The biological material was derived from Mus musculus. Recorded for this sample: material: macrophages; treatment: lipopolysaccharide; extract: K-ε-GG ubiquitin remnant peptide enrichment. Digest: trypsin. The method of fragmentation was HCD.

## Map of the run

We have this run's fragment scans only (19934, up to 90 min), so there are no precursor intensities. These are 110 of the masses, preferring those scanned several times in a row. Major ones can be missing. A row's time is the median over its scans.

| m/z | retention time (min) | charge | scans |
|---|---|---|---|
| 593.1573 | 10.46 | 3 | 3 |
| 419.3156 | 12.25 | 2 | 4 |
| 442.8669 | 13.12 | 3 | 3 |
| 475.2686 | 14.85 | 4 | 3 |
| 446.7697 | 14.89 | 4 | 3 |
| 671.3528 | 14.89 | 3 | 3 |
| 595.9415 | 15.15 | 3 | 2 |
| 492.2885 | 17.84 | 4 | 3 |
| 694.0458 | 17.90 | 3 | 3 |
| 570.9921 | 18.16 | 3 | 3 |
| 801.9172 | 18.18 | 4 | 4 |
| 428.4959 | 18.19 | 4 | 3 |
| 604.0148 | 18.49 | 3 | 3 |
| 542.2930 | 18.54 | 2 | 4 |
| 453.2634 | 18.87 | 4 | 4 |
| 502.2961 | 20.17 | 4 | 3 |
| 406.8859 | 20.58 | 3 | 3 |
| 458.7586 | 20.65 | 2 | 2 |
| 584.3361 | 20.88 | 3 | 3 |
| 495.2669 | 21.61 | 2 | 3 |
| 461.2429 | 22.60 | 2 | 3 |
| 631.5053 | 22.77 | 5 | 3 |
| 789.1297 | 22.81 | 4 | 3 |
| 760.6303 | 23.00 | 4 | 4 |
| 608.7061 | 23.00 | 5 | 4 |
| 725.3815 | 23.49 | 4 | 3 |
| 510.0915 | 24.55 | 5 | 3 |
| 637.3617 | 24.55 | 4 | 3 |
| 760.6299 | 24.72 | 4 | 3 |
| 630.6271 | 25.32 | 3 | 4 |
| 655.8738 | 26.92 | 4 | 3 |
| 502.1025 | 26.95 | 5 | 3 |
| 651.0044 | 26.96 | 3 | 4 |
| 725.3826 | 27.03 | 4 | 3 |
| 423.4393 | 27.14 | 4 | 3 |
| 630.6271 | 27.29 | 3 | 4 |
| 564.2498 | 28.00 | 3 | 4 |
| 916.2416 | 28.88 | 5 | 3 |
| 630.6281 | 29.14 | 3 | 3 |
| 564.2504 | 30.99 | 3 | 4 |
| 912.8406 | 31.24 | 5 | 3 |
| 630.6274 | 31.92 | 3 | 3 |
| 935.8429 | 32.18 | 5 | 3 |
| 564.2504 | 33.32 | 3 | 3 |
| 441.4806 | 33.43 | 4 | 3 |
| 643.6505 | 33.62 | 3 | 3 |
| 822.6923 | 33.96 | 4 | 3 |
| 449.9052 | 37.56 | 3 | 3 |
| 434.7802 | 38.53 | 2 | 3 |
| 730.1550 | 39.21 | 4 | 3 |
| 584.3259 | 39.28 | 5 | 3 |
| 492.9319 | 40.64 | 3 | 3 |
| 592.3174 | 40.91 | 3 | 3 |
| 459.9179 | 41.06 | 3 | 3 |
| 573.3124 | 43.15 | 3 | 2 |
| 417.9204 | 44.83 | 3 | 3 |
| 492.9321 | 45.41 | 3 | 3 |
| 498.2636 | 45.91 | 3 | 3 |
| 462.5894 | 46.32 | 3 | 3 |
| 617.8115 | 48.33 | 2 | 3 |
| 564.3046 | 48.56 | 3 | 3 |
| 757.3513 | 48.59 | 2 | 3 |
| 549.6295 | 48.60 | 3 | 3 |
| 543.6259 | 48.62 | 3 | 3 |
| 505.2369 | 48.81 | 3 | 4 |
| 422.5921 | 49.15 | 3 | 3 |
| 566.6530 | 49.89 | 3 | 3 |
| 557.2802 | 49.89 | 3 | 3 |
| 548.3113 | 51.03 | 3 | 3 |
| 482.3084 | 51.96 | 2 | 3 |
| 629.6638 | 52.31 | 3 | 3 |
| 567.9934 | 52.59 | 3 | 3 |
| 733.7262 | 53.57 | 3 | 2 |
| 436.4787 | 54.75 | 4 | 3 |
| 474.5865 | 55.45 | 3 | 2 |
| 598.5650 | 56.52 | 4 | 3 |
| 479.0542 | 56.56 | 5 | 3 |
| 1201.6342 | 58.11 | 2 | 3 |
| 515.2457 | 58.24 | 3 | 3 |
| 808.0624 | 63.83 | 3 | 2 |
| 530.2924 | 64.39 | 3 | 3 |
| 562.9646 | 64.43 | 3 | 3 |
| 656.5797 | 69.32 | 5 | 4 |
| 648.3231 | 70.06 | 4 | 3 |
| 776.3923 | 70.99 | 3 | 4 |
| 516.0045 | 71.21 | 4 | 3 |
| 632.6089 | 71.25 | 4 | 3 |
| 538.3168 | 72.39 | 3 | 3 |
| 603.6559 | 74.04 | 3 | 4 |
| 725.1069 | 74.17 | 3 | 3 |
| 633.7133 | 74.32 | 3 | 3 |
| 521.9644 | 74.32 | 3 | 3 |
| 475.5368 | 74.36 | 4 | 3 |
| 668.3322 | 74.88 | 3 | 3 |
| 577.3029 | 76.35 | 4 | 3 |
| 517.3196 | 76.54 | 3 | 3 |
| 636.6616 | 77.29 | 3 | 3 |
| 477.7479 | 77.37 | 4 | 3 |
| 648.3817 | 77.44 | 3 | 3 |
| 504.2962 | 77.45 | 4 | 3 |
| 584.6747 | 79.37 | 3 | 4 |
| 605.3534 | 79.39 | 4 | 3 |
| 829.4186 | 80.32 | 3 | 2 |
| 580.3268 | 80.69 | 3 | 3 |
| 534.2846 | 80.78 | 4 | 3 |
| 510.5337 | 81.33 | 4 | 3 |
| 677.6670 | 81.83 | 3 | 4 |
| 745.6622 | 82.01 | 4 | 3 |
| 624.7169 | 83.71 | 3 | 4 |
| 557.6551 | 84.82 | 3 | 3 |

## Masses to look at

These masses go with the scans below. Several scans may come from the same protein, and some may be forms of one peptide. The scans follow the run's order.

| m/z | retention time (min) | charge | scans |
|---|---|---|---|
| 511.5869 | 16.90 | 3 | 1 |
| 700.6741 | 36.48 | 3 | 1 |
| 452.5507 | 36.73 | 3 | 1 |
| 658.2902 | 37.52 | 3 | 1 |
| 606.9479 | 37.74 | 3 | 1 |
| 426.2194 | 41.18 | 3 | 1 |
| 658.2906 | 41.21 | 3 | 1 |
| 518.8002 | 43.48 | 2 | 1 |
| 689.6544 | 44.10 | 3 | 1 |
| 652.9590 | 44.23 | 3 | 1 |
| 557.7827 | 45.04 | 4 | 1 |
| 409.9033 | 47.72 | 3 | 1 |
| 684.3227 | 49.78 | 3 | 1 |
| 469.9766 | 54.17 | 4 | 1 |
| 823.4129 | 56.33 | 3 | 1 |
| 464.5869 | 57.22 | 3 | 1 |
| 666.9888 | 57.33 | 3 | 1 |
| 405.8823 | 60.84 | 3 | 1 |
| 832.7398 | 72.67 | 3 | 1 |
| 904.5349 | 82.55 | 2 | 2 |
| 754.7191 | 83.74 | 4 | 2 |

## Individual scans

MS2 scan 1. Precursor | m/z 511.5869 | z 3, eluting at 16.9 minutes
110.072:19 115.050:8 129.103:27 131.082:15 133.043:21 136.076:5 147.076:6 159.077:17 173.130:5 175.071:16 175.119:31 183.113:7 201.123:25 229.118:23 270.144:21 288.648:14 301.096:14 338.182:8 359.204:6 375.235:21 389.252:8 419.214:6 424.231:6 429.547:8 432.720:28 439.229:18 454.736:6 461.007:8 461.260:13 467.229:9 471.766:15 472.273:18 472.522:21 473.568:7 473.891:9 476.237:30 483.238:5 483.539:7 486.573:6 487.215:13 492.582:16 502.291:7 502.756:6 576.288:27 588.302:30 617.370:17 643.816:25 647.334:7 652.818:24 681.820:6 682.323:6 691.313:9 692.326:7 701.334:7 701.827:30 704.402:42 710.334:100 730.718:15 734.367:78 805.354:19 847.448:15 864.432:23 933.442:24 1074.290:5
Best candidate: IDEK[GG]KNDHTYR 98%
Protein: 5-aminolevulinate synthase, non-specific, mitochondrial (Alas1, Q8VC19)
Fragment annotation:
m/z 110.072: imm H
m/z 136.076: imm Y
m/z 175.119: y1+
m/z 201.123: a2+
m/z 229.118: b2+
m/z 288.648: y4++
m/z 338.182: y2+
m/z 439.229: y3+
m/z 467.229: y7++
m/z 473.891: y10+++
m/z 487.215: int. DEK[GG]
m/z 576.288: y4+
m/z 588.302: y8++
m/z 643.816: y9-H2O++
m/z 652.818: y9++
m/z 691.313: y5+
m/z 701.334: y10-H2O++
m/z 701.827: y10-NH3++
m/z 710.334: y10++
m/z 805.354: y6+
m/z 933.442: y7+

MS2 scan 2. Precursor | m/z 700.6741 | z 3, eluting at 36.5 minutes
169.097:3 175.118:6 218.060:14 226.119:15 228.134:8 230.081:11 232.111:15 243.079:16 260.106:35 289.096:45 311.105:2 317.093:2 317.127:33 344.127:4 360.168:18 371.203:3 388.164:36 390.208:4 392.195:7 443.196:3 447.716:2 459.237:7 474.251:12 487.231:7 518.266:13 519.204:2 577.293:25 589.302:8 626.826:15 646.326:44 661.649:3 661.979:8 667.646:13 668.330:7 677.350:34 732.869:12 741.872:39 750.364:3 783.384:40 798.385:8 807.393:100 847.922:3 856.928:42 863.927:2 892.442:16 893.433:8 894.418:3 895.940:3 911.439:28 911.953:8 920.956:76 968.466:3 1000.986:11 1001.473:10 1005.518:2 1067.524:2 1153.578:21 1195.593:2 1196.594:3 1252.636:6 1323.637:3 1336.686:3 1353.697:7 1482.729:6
Best candidate: VC[Carbamidomethyl]GAVMETVK[GG]QHGAGAGGTR 99%
Protein: 5-aminolevulinate synthase, non-specific, mitochondrial (Alas1, Q8VC19)
Fragment annotation:
m/z 175.118: y1+
m/z 218.060: int. C[Carbamidomethyl]G
m/z 228.134: int. GAV
m/z 232.111: a2+
m/z 260.106: b2+
m/z 289.096: int. C[Carbamidomethyl]GA
m/z 317.127: b3+
m/z 360.168: a4+
m/z 371.203: int. K[GG]Q
m/z 388.164: b4+
m/z 390.208: y4+
m/z 392.195: y9++
m/z 459.237: a5+
m/z 487.231: b5+
m/z 518.266: y6+
m/z 577.293: y11++
m/z 589.302: y7+
m/z 626.826: y12++
m/z 646.326: y8+
m/z 667.646: y19+++
m/z 677.350: y13++
m/z 732.869: y14-H2O++
m/z 741.872: y14++
m/z 783.384: y9+
m/z 798.385: y15-H2O++
m/z 807.393: y15++
m/z 847.922: y16-H2O++
m/z 856.928: y16++
m/z 892.442: y17++
m/z 893.433: y10-H2O+
m/z 894.418: y10-NH3+
m/z 911.439: y10+
m/z 911.953: y18-H2O++
m/z 920.956: y18++
m/z 1153.578: y11+
m/z 1252.636: y12+
m/z 1353.697: y13+
m/z 1482.729: y14+

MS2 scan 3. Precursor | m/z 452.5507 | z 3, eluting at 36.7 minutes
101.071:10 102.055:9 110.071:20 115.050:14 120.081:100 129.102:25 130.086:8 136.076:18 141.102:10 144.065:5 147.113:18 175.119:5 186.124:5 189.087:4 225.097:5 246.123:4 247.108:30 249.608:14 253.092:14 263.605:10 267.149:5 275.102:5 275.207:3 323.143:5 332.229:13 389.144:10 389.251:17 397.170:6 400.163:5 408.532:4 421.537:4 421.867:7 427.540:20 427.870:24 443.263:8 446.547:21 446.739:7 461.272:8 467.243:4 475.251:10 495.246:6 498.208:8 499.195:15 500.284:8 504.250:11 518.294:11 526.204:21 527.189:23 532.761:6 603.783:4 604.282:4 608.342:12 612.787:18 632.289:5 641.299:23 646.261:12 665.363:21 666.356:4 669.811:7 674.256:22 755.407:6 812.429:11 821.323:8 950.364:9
Best candidate: QYDHFFEK[GG]K 99%
Protein: 5-aminolevulinate synthase, non-specific, mitochondrial (Alas1, Q8VC19)
Fragment annotation:
m/z 101.071: a1+
m/z 102.055: imm E
m/z 110.071: imm H
m/z 120.081: imm F
m/z 129.102: y1-H2O+
m/z 130.086: y1-NH3+
m/z 136.076: imm Y
m/z 147.113: y1+
m/z 225.097: int. DH-CO
m/z 253.092: int. DH
m/z 263.605: b4-H2O++
m/z 275.102: b2-NH3+
m/z 389.144: b3-H2O+
m/z 389.251: y2+
m/z 400.163: int. DHF
m/z 446.547: parent-H2O+++
m/z 475.251: y6++
m/z 500.284: y3-H2O+
m/z 518.294: y3+
m/z 526.204: b4-H2O+
m/z 527.189: b4-NH3+
m/z 532.761: y7++
m/z 665.363: y4+
m/z 674.256: b5-NH3+
m/z 812.429: y5+
m/z 821.323: b6-NH3+
m/z 950.364: b7-NH3+

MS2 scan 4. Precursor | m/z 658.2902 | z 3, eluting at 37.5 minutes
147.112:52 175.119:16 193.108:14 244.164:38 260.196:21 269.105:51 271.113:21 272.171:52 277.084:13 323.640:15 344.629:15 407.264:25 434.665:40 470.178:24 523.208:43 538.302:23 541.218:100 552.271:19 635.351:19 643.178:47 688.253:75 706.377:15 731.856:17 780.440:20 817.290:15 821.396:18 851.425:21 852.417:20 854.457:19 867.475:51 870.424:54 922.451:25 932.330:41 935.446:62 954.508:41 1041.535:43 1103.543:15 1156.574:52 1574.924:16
Best candidate: HMNSAM[Oxidation]EDSSSK[GG]MFLK 99%
Protein: Lysosomal-associated transmembrane protein 5 (Laptm5, Q61168)
Fragment annotation:
m/z 147.112: y1+
m/z 260.196: y2+
m/z 269.105: b2+
m/z 271.113: b5++
m/z 277.084: int. M[Oxidation]E
m/z 344.629: b6++
m/z 407.264: y3+
m/z 470.178: b4+
m/z 523.208: b5-H2O+
m/z 538.302: y4+
m/z 541.218: b5+
m/z 688.253: b6+
m/z 780.440: y5+
m/z 817.290: b7+
m/z 867.475: y6+
m/z 932.330: b8+
m/z 954.508: y7+
m/z 1041.535: y8+
m/z 1156.574: y9+

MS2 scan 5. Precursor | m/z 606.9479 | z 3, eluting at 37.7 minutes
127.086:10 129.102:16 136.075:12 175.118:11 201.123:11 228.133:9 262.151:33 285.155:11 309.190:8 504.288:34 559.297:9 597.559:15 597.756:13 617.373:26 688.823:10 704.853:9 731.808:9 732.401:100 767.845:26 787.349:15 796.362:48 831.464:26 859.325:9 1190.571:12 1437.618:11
Best candidate: AGVGPSC[Carbamidomethyl]DDEVDLK[GG]SR 99%
Protein: Alpha-ketoglutarate-dependent dioxygenase FTO (Fto, Q8BGW1)
Fragment annotation:
m/z 175.118: y1+
m/z 228.133: b3+
m/z 262.151: y2+
m/z 285.155: b4+
m/z 309.190: y4++
m/z 504.288: y3+
m/z 617.373: y4+
m/z 732.401: y5+
m/z 767.845: y12++
m/z 787.349: y13-H2O++
m/z 796.362: y13++
m/z 831.464: y6+
m/z 859.325: b9+
m/z 1190.571: y9+
m/z 1437.618: y11+

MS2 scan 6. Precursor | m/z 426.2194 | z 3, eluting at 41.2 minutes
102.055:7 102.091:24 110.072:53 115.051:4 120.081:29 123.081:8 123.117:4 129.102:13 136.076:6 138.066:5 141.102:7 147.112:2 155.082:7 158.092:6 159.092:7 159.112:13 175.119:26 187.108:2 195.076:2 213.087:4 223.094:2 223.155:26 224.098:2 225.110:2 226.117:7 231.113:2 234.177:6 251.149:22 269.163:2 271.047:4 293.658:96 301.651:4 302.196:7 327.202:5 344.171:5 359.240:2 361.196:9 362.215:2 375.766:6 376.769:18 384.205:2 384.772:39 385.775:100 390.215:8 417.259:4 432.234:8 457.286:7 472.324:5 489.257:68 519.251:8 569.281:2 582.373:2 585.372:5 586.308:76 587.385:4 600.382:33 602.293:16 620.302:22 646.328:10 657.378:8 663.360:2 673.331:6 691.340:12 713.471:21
Best candidate: K[GG]FETAPGAWR 99%
Protein: Ubiquitin-associated protein 2-like (Ubap2l, Q80X50)
Fragment annotation:
m/z 102.055: imm E
m/z 120.081: imm F
m/z 155.082: int. PG
m/z 158.092: y1-NH3+
m/z 159.092: imm W
m/z 175.119: y1+
m/z 226.117: int. APG
m/z 293.658: y5++
m/z 301.651: b4-H2O++
m/z 344.171: y2-NH3+
m/z 361.196: y2+
m/z 362.215: a2+
m/z 390.215: b2+
m/z 432.234: y3+
m/z 489.257: y4+
m/z 519.251: b3+
m/z 569.281: y5-NH3+
m/z 586.308: y5+
m/z 602.293: b4-H2O+
m/z 620.302: b4+
m/z 673.331: b5-H2O+
m/z 691.340: b5+

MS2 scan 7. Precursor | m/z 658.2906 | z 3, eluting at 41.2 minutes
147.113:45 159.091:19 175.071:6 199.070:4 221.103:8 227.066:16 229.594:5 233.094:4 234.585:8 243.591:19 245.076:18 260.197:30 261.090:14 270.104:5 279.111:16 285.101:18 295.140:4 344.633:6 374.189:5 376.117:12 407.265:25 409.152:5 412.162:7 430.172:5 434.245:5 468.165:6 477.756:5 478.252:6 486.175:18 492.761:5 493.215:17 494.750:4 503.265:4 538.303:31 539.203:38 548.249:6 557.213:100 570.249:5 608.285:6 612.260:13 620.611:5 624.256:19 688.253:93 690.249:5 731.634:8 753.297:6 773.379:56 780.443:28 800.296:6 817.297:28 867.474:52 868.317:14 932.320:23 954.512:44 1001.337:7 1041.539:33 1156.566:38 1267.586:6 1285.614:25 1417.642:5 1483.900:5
The same precursor as scan 4, but 4 min later. A modification may sit on another residue here, which would move the fragments between the two sites. Shared peaks include that scan's y2+, y3+, y4+, y5+, y6+, y7+, y8+ and y9+.
Best candidate: HM[Oxidation]NSAMEDSSSK[GG]MFLK 99%
Protein: Lysosomal-associated transmembrane protein 5 (Laptm5, Q61168)
Fragment annotation:
m/z 147.113: y1+
m/z 175.071: int. SS
m/z 221.103: b2-CH4SO+
m/z 227.066: int. ED-H2O
m/z 233.094: int. ME-CO
m/z 234.585: b4-H2O++
m/z 243.591: b4++
m/z 245.076: int. ED
m/z 260.197: y2+
m/z 261.090: int. ME
m/z 270.104: b5-H2O++
m/z 279.111: b5++
m/z 285.101: b2+
m/z 344.633: b6++
m/z 376.117: int. MED
m/z 407.265: y3+
m/z 409.152: b7++
m/z 434.245: y6++
m/z 468.165: b4-H2O+
m/z 477.756: y7++
m/z 486.175: b4+
m/z 493.215: b5-CH4SO+
m/z 538.303: y4+
m/z 539.203: b5-H2O+
m/z 548.249: int. SSK[GG]M
m/z 557.213: b5+
m/z 608.285: int. SK[GG]MF
m/z 624.256: b6-CH4SO+
m/z 688.253: b6+
m/z 753.297: b7-CH4SO+
m/z 780.443: y5+
m/z 817.297: b7+
m/z 867.474: y6+
m/z 932.320: b8+
m/z 954.512: y7+
m/z 1001.337: b9-H2O+
m/z 1041.539: y8+
m/z 1156.566: y9+
m/z 1267.586: y10-H2O+
m/z 1285.614: y10+

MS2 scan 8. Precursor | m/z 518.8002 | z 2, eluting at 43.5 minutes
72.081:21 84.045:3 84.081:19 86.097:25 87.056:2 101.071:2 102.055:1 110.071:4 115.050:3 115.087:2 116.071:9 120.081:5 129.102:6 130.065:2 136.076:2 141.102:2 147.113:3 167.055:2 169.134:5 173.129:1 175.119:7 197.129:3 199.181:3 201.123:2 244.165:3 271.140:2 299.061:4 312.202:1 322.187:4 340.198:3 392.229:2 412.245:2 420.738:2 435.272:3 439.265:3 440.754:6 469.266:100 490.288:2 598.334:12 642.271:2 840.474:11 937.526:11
Best candidate: VPK[GG]YIFR 99%
Protein: 5-aminolevulinate synthase, non-specific, mitochondrial (Alas1, Q8VC19)
Fragment annotation:
m/z 72.081: imm V
m/z 86.097: imm L/I
m/z 120.081: imm F
m/z 136.076: imm Y
m/z 169.134: a2+
m/z 175.119: y1+
m/z 197.129: b2+
m/z 312.202: int. PK[GG]-CO
m/z 322.187: y2+
m/z 340.198: int. PK[GG]
m/z 420.738: y5++
m/z 435.272: y3+
m/z 439.265: b3+
m/z 469.266: y6++
m/z 598.334: y4+
m/z 840.474: y5+
m/z 937.526: y6+

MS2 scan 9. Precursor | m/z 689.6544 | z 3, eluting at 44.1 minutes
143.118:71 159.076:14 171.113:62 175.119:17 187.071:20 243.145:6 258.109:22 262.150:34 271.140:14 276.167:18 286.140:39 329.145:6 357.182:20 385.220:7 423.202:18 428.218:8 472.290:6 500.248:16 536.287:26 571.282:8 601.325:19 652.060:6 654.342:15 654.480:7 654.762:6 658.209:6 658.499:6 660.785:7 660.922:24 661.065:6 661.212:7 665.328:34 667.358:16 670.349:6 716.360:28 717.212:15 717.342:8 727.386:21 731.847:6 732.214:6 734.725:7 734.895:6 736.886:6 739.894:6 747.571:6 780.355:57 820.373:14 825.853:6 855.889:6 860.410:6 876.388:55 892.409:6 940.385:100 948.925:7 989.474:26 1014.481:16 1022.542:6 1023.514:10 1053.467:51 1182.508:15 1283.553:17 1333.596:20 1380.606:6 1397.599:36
Best candidate: VADAAK[GG]NTEIC[Carbamidomethyl]DELM[Oxidation]TR 99%
Protein: 5-aminolevulinate synthase, non-specific, mitochondrial (Alas1, Q8VC19)
Fragment annotation:
m/z 143.118: a2+
m/z 159.076: int. AD-CO
m/z 171.113: b2+
m/z 175.119: y1+
m/z 187.071: int. AD
m/z 258.109: int. ADA
m/z 276.167: y2+
m/z 286.140: b3+
m/z 329.145: int. ADAA
m/z 385.220: int. AAK[GG]
m/z 423.202: y3+
m/z 428.218: b5+
m/z 472.290: y4-CH4SO+
m/z 500.248: int. DAAK[GG]
m/z 536.287: y4+
m/z 665.328: y5+
m/z 670.349: b6+
m/z 716.360: y6-CH4SO+
m/z 780.355: y6+
m/z 820.373: y12++
m/z 855.889: y13++
m/z 876.388: y7-CH4SO+
m/z 940.385: y7+
m/z 948.925: y15++
m/z 989.474: y8-CH4SO+
m/z 1014.481: b9+
m/z 1053.467: y8+
m/z 1182.508: y9+
m/z 1283.553: y10+
m/z 1333.596: y11-CH4SO+
m/z 1397.599: y11+

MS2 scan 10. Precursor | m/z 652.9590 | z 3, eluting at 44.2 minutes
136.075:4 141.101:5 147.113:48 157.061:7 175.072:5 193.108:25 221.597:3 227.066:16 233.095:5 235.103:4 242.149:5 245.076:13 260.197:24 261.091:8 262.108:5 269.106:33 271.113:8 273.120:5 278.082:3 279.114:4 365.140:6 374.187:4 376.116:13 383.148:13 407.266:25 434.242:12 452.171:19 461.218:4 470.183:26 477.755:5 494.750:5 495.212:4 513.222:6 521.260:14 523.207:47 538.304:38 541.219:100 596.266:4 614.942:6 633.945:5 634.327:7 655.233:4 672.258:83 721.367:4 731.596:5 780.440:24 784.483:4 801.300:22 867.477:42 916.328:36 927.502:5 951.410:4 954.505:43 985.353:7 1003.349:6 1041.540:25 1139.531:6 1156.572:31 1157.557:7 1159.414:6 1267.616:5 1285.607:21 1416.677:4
Relative to scan 4, this peptide measures about 15.99 Da lighter. The peaks in common include that scan's y2+, y3+, y4+, y5+, y6+, y7+, y8+ and y9+. Shifted by that mass: that scan's b6+ to 672.258, b7+ to 801.300, b8+ to 916.328.
Best candidate: HMNSAMEDSSSK[GG]MFLK 99%
Protein: Lysosomal-associated transmembrane protein 5 (Laptm5, Q61168)
Fragment annotation:
m/z 147.113: y1+
m/z 157.061: int. SS-H2O
m/z 175.072: int. SS
m/z 227.066: int. ED-H2O
m/z 233.095: int. ME-CO
m/z 245.076: int. ED
m/z 260.197: y2+
m/z 261.091: int. ME
m/z 262.108: b5-H2O++
m/z 269.106: b2+
m/z 271.113: b5++
m/z 273.120: int. NSA
m/z 279.114: int. MF
m/z 365.140: b3-H2O+
m/z 374.187: int. K[GG]M
m/z 376.116: int. MED
m/z 383.148: b3+
m/z 407.266: y3+
m/z 434.242: y6++
m/z 452.171: b4-H2O+
m/z 461.218: int. SK[GG]M
m/z 470.183: b4+
m/z 477.755: y7++
m/z 513.222: a5+
m/z 523.207: b5-H2O+
m/z 538.304: y4+
m/z 541.219: b5+
m/z 655.233: b6-NH3+
m/z 672.258: b6+
m/z 780.440: y5+
m/z 801.300: b7+
m/z 867.477: y6+
m/z 916.328: b8+
m/z 954.505: y7+
m/z 985.353: b9-H2O+
m/z 1003.349: b9+
m/z 1041.540: y8+
m/z 1139.531: y9-NH3+
m/z 1156.572: y9+
m/z 1159.414: b11-H2O+
m/z 1285.607: y10+

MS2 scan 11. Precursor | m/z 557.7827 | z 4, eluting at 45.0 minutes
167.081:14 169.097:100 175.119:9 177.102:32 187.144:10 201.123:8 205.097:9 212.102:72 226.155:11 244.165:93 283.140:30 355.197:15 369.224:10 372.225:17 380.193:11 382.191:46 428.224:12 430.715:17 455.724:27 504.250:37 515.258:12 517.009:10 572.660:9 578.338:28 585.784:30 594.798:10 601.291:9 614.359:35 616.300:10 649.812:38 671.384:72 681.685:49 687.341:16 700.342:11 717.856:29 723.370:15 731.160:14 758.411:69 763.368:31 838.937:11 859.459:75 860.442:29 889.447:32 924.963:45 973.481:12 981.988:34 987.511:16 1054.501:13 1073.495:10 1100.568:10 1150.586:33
Best candidate: APPNATLEHFYQTSGK[GG]QPK 99%
Protein: Ceramide synthase 2 (Cers2, Q924Z4)
Fragment annotation:
m/z 169.097: b2+
m/z 212.102: int. PN
m/z 226.155: y2-H2O+
m/z 244.165: y2+
m/z 283.140: int. PNA
m/z 355.197: y3-NH3+
m/z 372.225: y3+
m/z 380.193: b4+
m/z 428.224: int. GK[GG]Q
m/z 515.258: int. SGK[GG]Q
m/z 614.359: y4+
m/z 671.384: y5+
m/z 687.341: y17+++
m/z 717.856: y11++
m/z 758.411: y6+
m/z 838.937: y13++
m/z 859.459: y7+
m/z 889.447: y14++
m/z 924.963: y15++
m/z 973.481: y16-NH3++
m/z 981.988: y16++
m/z 987.511: y8+
m/z 1150.586: y9+

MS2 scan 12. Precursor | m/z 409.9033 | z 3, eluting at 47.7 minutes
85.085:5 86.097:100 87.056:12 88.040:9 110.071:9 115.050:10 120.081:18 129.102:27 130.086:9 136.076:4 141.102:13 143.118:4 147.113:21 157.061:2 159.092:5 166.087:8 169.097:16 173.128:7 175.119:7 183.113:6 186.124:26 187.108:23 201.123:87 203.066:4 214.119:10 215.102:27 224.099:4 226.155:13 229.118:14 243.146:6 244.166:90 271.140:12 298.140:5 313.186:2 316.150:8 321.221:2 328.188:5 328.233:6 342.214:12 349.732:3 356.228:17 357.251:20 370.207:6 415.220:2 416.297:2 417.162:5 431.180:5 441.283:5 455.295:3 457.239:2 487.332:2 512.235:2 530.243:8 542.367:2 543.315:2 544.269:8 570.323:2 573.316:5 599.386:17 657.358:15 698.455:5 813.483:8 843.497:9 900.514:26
Best candidate: VDISDVK[GG]IPK 99%
Protein: Large ribosomal subunit protein eL6 (Rpl6, P47911)
Fragment annotation:
m/z 86.097: imm L/I
m/z 88.040: imm D
m/z 129.102: y1-H2O+
m/z 130.086: y1-NH3+
m/z 147.113: y1+
m/z 173.128: int. IS-CO
m/z 183.113: int. IS-H2O
m/z 187.108: a2+
m/z 201.123: int. IS
m/z 203.066: int. SD
m/z 215.102: b2+
m/z 226.155: y2-H2O+
m/z 229.118: int. DI
m/z 244.166: y2+
m/z 298.140: int. DIS-H2O
m/z 316.150: int. DIS
m/z 328.188: b3+
m/z 328.233: int. K[GG]I-CO
m/z 342.214: int. VK[GG]
m/z 349.732: y5++
m/z 356.228: int. K[GG]I
m/z 357.251: y3+
m/z 415.220: b4+
m/z 431.180: int. DISD
m/z 455.295: int. VK[GG]I
m/z 457.239: int. DVK[GG]
m/z 512.235: b5-H2O+
m/z 530.243: b5+
m/z 544.269: int. SDVK[GG]
m/z 570.323: int. DVK[GG]I
m/z 599.386: y4+
m/z 698.455: y5+
m/z 813.483: y6+
m/z 900.514: y7+

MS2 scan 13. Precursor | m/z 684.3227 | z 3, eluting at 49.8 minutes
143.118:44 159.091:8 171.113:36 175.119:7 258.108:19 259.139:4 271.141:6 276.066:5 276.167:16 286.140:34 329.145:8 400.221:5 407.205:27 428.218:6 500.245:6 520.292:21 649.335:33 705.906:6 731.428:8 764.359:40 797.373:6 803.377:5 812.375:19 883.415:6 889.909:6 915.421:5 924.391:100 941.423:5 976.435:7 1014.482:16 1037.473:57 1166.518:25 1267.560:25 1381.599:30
Compared with scan 9, this peptide measures about 16.00 Da lighter. Recurring here: that scan's b2+, b3+, b5+, b9+, y1+ and y2+. Shifted by that mass: scan 9's y3+ to 407.205, y4+ to 520.292, y5+ to 649.335, y6+ to 764.359, y7+ to 924.391.
Best candidate: VADAAK[GG]NTEIC[Carbamidomethyl]DELMTR 99%
Protein: 5-aminolevulinate synthase, non-specific, mitochondrial (Alas1, Q8VC19)
Fragment annotation:
m/z 143.118: a2+
m/z 171.113: b2+
m/z 175.119: y1+
m/z 258.108: int. ADA
m/z 259.139: y2-NH3+
m/z 276.066: int. C[Carbamidomethyl]D
m/z 276.167: y2+
m/z 286.140: b3+
m/z 329.145: int. ADAA
m/z 400.221: a5+
m/z 407.205: y3+
m/z 428.218: b5+
m/z 500.245: int. DAAK[GG]
m/z 520.292: y4+
m/z 649.335: y5+
m/z 764.359: y6+
m/z 803.377: y12-H2O++
m/z 812.375: y12++
m/z 883.415: y14++
m/z 924.391: y7+
m/z 976.435: y16++
m/z 1014.482: b9+
m/z 1037.473: y8+
m/z 1166.518: y9+
m/z 1267.560: y10+
m/z 1381.599: y11+

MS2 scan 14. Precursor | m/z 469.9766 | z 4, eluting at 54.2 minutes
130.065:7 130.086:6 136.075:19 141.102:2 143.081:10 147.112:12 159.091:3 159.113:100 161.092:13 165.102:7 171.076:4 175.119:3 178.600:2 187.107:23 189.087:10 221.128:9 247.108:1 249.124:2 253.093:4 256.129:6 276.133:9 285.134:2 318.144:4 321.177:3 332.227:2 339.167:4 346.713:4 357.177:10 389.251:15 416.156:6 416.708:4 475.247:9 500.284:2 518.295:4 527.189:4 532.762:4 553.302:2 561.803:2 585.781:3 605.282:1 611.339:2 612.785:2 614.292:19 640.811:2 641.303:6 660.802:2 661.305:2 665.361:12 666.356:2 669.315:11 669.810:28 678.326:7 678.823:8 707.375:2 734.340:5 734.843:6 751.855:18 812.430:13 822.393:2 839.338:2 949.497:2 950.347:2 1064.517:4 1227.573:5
Compared with scan 3, this peptide measures about 521.25 Da heavier. The peaks in common include that scan's y1+, y2+, y3+, y4+, y5+, y6++ and y7++.
Best candidate: SVSTFQYDHFFEK[GG]K 99%
Protein: 5-aminolevulinate synthase, non-specific, mitochondrial (Alas1, Q8VC19)
Fragment annotation:
m/z 130.086: y1-NH3+
m/z 136.075: imm Y
m/z 147.112: y1+
m/z 159.113: a2+
m/z 161.092: int. ST-CO
m/z 171.076: int. ST-H2O
m/z 187.107: b2+
m/z 189.087: int. ST
m/z 221.128: int. TF-CO
m/z 249.124: int. TF
m/z 253.093: int. DH
m/z 256.129: b3-H2O+
m/z 276.133: int. FQ
m/z 285.134: int. HF
m/z 357.177: b4-H2O+
m/z 389.251: y2+
m/z 416.156: int. YDH
m/z 475.247: y6++
m/z 500.284: y3-H2O+
m/z 518.295: y3+
m/z 532.762: y7++
m/z 605.282: y8-H2O++
m/z 614.292: y8++
m/z 665.361: y4+
m/z 669.315: y9-H2O++
m/z 669.810: y9-NH3++
m/z 678.326: y9++
m/z 678.823: y9++ M+1
m/z 751.855: y10++
m/z 812.430: y5+
m/z 949.497: y6+
m/z 1064.517: y7+
m/z 1227.573: y8+

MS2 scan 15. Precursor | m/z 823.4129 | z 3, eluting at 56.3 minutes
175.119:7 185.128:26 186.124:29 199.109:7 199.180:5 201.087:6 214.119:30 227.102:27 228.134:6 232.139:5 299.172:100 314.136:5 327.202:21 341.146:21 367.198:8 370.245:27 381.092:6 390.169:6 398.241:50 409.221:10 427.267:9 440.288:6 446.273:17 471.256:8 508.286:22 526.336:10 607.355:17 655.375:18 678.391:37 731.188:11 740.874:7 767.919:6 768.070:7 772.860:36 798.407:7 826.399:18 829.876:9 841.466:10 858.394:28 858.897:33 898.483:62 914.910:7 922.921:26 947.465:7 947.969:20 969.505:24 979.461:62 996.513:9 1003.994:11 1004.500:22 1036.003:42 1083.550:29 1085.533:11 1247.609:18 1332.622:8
Best candidate: AINVLLEGNPDTHSWEM[Oxidation]VGKK[GG] 55% / AINVLLEGNPDTHSWEM[Oxidation]VGK[GG]K 45%
The site of the modification is ambiguous.
Protein: Ubiquitin-associated protein 2-like (Ubap2l, Q80X50)
Fragment annotation (first sequence):
m/z 185.128: b2+
m/z 299.172: b3+
m/z 314.136: int. PDT
m/z 327.202: int. INV
m/z 370.245: a4+
m/z 398.241: b4+
m/z 440.288: int. INVL
m/z 446.273: y3+
m/z 772.860: y12++
m/z 826.399: y14-CH4SO++
m/z 829.876: y13++
m/z 858.394: y14++
m/z 858.897: y14++ M+1
m/z 922.921: y15++
m/z 947.465: y16-CH4SO++
m/z 979.461: y16++
m/z 1003.994: y17-CH4SO++
m/z 1004.500: y17-CH4SO++ M+1
m/z 1036.003: y17++
m/z 1085.533: y18++
m/z 1332.622: y10+

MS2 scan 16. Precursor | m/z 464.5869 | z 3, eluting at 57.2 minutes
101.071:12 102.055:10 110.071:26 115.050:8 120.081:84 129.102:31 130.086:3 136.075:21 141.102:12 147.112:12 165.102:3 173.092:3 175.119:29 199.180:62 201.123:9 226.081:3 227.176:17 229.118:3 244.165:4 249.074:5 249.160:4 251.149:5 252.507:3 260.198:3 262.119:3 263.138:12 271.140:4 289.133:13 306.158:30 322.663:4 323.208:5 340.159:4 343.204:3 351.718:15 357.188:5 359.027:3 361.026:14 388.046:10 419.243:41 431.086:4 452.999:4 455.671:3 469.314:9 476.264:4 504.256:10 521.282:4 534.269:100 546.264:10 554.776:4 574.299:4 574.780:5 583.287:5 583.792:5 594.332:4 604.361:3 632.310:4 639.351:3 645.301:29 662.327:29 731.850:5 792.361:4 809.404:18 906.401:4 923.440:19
Best candidate: LLK[GG]NFQDIMR 99%
Protein: 5-aminolevulinate synthase, non-specific, mitochondrial (Alas1, Q8VC19)
Fragment annotation:
m/z 101.071: imm Q
m/z 120.081: imm F
m/z 175.119: y1+
m/z 199.180: a2+
m/z 201.123: int. DI-CO
m/z 227.176: b2+
m/z 229.118: int. DI
m/z 262.119: int. NF
m/z 289.133: y2-NH3+
m/z 306.158: y2+
m/z 322.663: y5-H2O++
m/z 357.188: int. K[GG]N
m/z 419.243: y3+
m/z 469.314: b3+
m/z 504.256: int. K[GG]NF
m/z 534.269: y4+
m/z 574.780: y8-NH3++
m/z 583.287: y8++
m/z 583.792: y8++ M+1
m/z 645.301: y5-NH3+
m/z 662.327: y5+
m/z 792.361: y6-NH3+
m/z 809.404: y6+
m/z 923.440: y7+

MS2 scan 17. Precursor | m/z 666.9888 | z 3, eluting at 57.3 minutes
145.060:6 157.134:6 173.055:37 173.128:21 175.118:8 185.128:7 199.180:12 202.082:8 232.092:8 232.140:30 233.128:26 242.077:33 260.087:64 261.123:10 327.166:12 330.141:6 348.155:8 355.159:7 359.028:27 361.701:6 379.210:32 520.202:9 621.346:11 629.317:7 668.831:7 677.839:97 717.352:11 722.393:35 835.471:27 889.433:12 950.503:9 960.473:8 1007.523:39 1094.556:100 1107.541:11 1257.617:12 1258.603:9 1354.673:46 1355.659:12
Best candidate: DGSLASNPYSGDLTK[GG]FGR 99%
Protein: Ubiquitin-associated protein 2-like (Ubap2l, Q80X50)
Fragment annotation:
m/z 145.060: a2+
m/z 157.134: int. LA-CO
m/z 173.055: b2+
m/z 175.118: y1+
m/z 185.128: int. LA
m/z 202.082: int. SN
m/z 232.092: a3+
m/z 232.140: y2+
m/z 233.128: int. PY-CO
m/z 242.077: b3-H2O+
m/z 260.087: b3+
m/z 261.123: int. PY
m/z 330.141: int. PYS-H2O
m/z 348.155: int. PYS
m/z 355.159: b4-H2O+
m/z 361.701: y5++
m/z 379.210: y3+
m/z 520.202: int. PYSGD
m/z 621.346: y4+
m/z 629.317: y10++
m/z 668.831: y11-H2O++
m/z 677.839: y11++
m/z 722.393: y5+
m/z 835.471: y6+
m/z 950.503: y7+
m/z 1007.523: y8+
m/z 1094.556: y9+
m/z 1257.617: y10+
m/z 1354.673: y11+

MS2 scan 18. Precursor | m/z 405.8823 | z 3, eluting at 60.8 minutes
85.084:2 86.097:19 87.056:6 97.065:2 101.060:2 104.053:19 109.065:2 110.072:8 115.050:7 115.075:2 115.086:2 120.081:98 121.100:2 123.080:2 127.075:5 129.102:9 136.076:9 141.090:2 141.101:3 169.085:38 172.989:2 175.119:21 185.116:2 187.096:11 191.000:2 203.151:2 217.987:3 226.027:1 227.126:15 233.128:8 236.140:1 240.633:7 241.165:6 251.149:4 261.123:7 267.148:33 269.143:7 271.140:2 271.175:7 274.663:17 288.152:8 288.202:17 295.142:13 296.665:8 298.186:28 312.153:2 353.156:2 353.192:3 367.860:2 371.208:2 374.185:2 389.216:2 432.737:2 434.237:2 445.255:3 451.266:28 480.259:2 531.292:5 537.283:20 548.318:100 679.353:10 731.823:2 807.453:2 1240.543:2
Best candidate: FFK[GG]MPYLR 99%
Protein: Lysosomal-associated transmembrane protein 5 (Laptm5, Q61168)
Fragment annotation:
m/z 86.097: imm L/I
m/z 104.053: imm M
m/z 120.081: imm F
m/z 136.076: imm Y
m/z 175.119: y1+
m/z 227.126: y5+++
m/z 233.128: int. PY-CO
m/z 261.123: int. PY
m/z 267.148: a2+
m/z 269.143: b3++
m/z 271.175: y2-NH3+
m/z 274.663: y4++
m/z 288.202: y2+
m/z 295.142: b2+
m/z 374.185: b5-H2O++
m/z 434.237: y3-NH3+
m/z 451.266: y3+
m/z 531.292: y4-NH3+
m/z 537.283: b3+
m/z 548.318: y4+
m/z 679.353: y5+

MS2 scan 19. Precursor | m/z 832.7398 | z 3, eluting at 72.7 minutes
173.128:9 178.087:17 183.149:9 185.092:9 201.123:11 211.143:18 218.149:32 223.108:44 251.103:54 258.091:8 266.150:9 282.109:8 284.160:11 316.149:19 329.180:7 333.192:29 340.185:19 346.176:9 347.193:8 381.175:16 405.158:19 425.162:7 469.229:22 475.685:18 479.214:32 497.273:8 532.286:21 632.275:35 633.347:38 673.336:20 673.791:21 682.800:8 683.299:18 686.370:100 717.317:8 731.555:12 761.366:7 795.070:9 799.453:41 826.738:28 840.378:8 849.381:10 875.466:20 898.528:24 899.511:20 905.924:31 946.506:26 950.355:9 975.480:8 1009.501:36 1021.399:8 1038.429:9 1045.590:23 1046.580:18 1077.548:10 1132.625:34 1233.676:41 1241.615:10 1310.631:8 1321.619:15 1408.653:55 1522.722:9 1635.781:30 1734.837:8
Best candidate: YSIDPSVVNISDEMAK[GG]TAQWK 99%
Protein: Sodium bicarbonate cotransporter 3 (Slc4a7, Q8BTY2)
Fragment annotation:
m/z 223.108: a2+
m/z 251.103: b2+
m/z 266.150: int. PSV-H2O
m/z 284.160: int. PSV
m/z 316.149: int. SID
m/z 333.192: y2+
m/z 346.176: b3-H2O+
m/z 479.214: b4+
m/z 497.273: int. PSVVN
m/z 532.286: y4+
m/z 761.366: y12++
m/z 826.738: parent-H2O+++
m/z 875.466: y6+
m/z 946.506: y7+
m/z 975.480: b9+
m/z 1009.501: y17++
m/z 1077.548: y8+
m/z 1321.619: y10+
m/z 1408.653: y11+
m/z 1635.781: y13+
m/z 1734.837: y14+

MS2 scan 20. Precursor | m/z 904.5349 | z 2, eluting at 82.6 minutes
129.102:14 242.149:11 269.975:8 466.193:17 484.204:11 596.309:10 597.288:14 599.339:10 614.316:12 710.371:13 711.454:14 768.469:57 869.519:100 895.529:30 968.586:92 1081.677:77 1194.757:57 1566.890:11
Best candidate: QLDSGLLLVTGPLVINR 90%
Protein: Large ribosomal subunit protein eL6 (Rpl6, P47911)
Fragment annotation:
m/z 242.149: b2+
m/z 484.204: b5-NH3+
m/z 596.309: b6-H2O+
m/z 597.288: b6-NH3+
m/z 614.316: b6+
m/z 710.371: b7-NH3+
m/z 711.454: y6+
m/z 768.469: y7+
m/z 869.519: y8+
m/z 895.529: parent-H2O++
m/z 968.586: y9+
m/z 1081.677: y10+
m/z 1194.757: y11+
m/z 1566.890: y15+

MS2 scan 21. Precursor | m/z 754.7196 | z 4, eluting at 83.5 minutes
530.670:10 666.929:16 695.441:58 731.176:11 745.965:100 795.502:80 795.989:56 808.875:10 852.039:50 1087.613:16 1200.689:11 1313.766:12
Best candidate: VVFLKQLDSGLLLVTGPLVINRVPLRR 90%
Protein: Large ribosomal subunit protein eL6 (Rpl6, P47911)
Fragment annotation:
m/z 530.670: y14+++
m/z 666.929: y11++
m/z 695.441: y12++
m/z 745.965: y13++
m/z 795.502: y14++
m/z 852.039: y15++
m/z 1087.613: b10+
m/z 1200.689: b11+
m/z 1313.766: b12+

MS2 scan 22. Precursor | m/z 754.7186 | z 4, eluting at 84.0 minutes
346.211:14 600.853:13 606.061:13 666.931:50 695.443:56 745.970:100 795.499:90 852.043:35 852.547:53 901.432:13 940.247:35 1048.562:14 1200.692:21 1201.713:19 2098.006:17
Same precursor as scan 21 and at about the same time. Shared peaks include that scan's b11+, y11++, y12++, y13++, y14++ and y15++.
Best candidate: VVFLKQLDSGLLLVTGPLVINRVPLRR 90%
Protein: Large ribosomal subunit protein eL6 (Rpl6, P47911)
Fragment annotation:
m/z 346.211: b3+
m/z 600.853: b11++
m/z 606.061: y16+++
m/z 666.931: y11++
m/z 695.443: y12++
m/z 745.970: y13++
m/z 795.499: y14++
m/z 852.043: y15++
m/z 852.547: y15++ M+1
m/z 1200.692: b11+

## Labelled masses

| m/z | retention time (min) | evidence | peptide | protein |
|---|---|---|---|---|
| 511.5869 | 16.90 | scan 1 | IDEK[GG]KNDHTYR | Alas1 |
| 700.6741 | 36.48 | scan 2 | VC[Carbamidomethyl]GAVMETVK[GG]QHGAGAGGTR | Alas1 |
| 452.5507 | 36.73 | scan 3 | QYDHFFEK[GG]K | Alas1 |
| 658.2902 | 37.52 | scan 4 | HMNSAM[Oxidation]EDSSSK[GG]MFLK | Laptm5 |
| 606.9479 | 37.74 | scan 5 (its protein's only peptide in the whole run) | AGVGPSC[Carbamidomethyl]DDEVDLK[GG]SR | Fto (rests on one peptide) |
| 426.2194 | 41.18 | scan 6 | K[GG]FETAPGAWR | Ubap2l |
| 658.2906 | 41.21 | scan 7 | HM[Oxidation]NSAMEDSSSK[GG]MFLK | Laptm5 |
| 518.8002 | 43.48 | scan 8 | VPK[GG]YIFR | Alas1 |
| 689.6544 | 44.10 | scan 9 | VADAAK[GG]NTEIC[Carbamidomethyl]DELM[Oxidation]TR | Alas1 |
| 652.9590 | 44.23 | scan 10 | HMNSAMEDSSSK[GG]MFLK | Laptm5 |
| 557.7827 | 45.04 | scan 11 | APPNATLEHFYQTSGK[GG]QPK | Cers2 |
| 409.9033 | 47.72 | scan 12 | VDISDVK[GG]IPK | Rpl6 |
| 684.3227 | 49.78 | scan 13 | VADAAK[GG]NTEIC[Carbamidomethyl]DELMTR | Alas1 |
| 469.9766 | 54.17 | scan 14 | SVSTFQYDHFFEK[GG]K | Alas1 |
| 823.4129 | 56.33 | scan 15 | AINVLLEGNPDTHSWEM[Oxidation]VGKK[GG] (site uncertain) | Ubap2l |
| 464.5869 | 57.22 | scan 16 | LLK[GG]NFQDIMR | Alas1 |
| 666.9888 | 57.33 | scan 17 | DGSLASNPYSGDLTK[GG]FGR | Ubap2l |
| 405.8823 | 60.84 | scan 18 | FFK[GG]MPYLR | Laptm5 |
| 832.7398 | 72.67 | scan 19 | YSIDPSVVNISDEMAK[GG]TAQWK | Slc4a7 |
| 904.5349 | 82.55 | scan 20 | QLDSGLLLVTGPLVINR | Rpl6 |
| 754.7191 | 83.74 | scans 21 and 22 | VVFLKQLDSGLLLVTGPLVINRVPLRR | Rpl6 |

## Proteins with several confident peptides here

- Scans 1, 2, 3, 8, 9, 13, 14 and 16: 7 peptides of 5-aminolevulinate synthase, non-specific, mitochondrial (Alas1, Q8VC19). These scans cover residues 168-177, 195-219, 264-283, 353-359 and 536-552 of its 642 residues.
- Scans 4, 7, 10 and 18: 2 peptides of Lysosomal-associated transmembrane protein 5 (Laptm5, Q61168). These scans cover residues 52-59 and 217-232 of its 261 residues.
- Scans 6, 15 and 17: 3 peptides of Ubiquitin-associated protein 2-like (Ubap2l, Q80X50). These scans cover residues 82-102, 249-258 and 870-887 of its 1107 residues.
- Scans 12, 20, 21 and 22: 3 peptides of Large ribosomal subunit protein eL6 (Rpl6, P47911). These scans cover residues 170-196 and 209-218 of its 296 residues.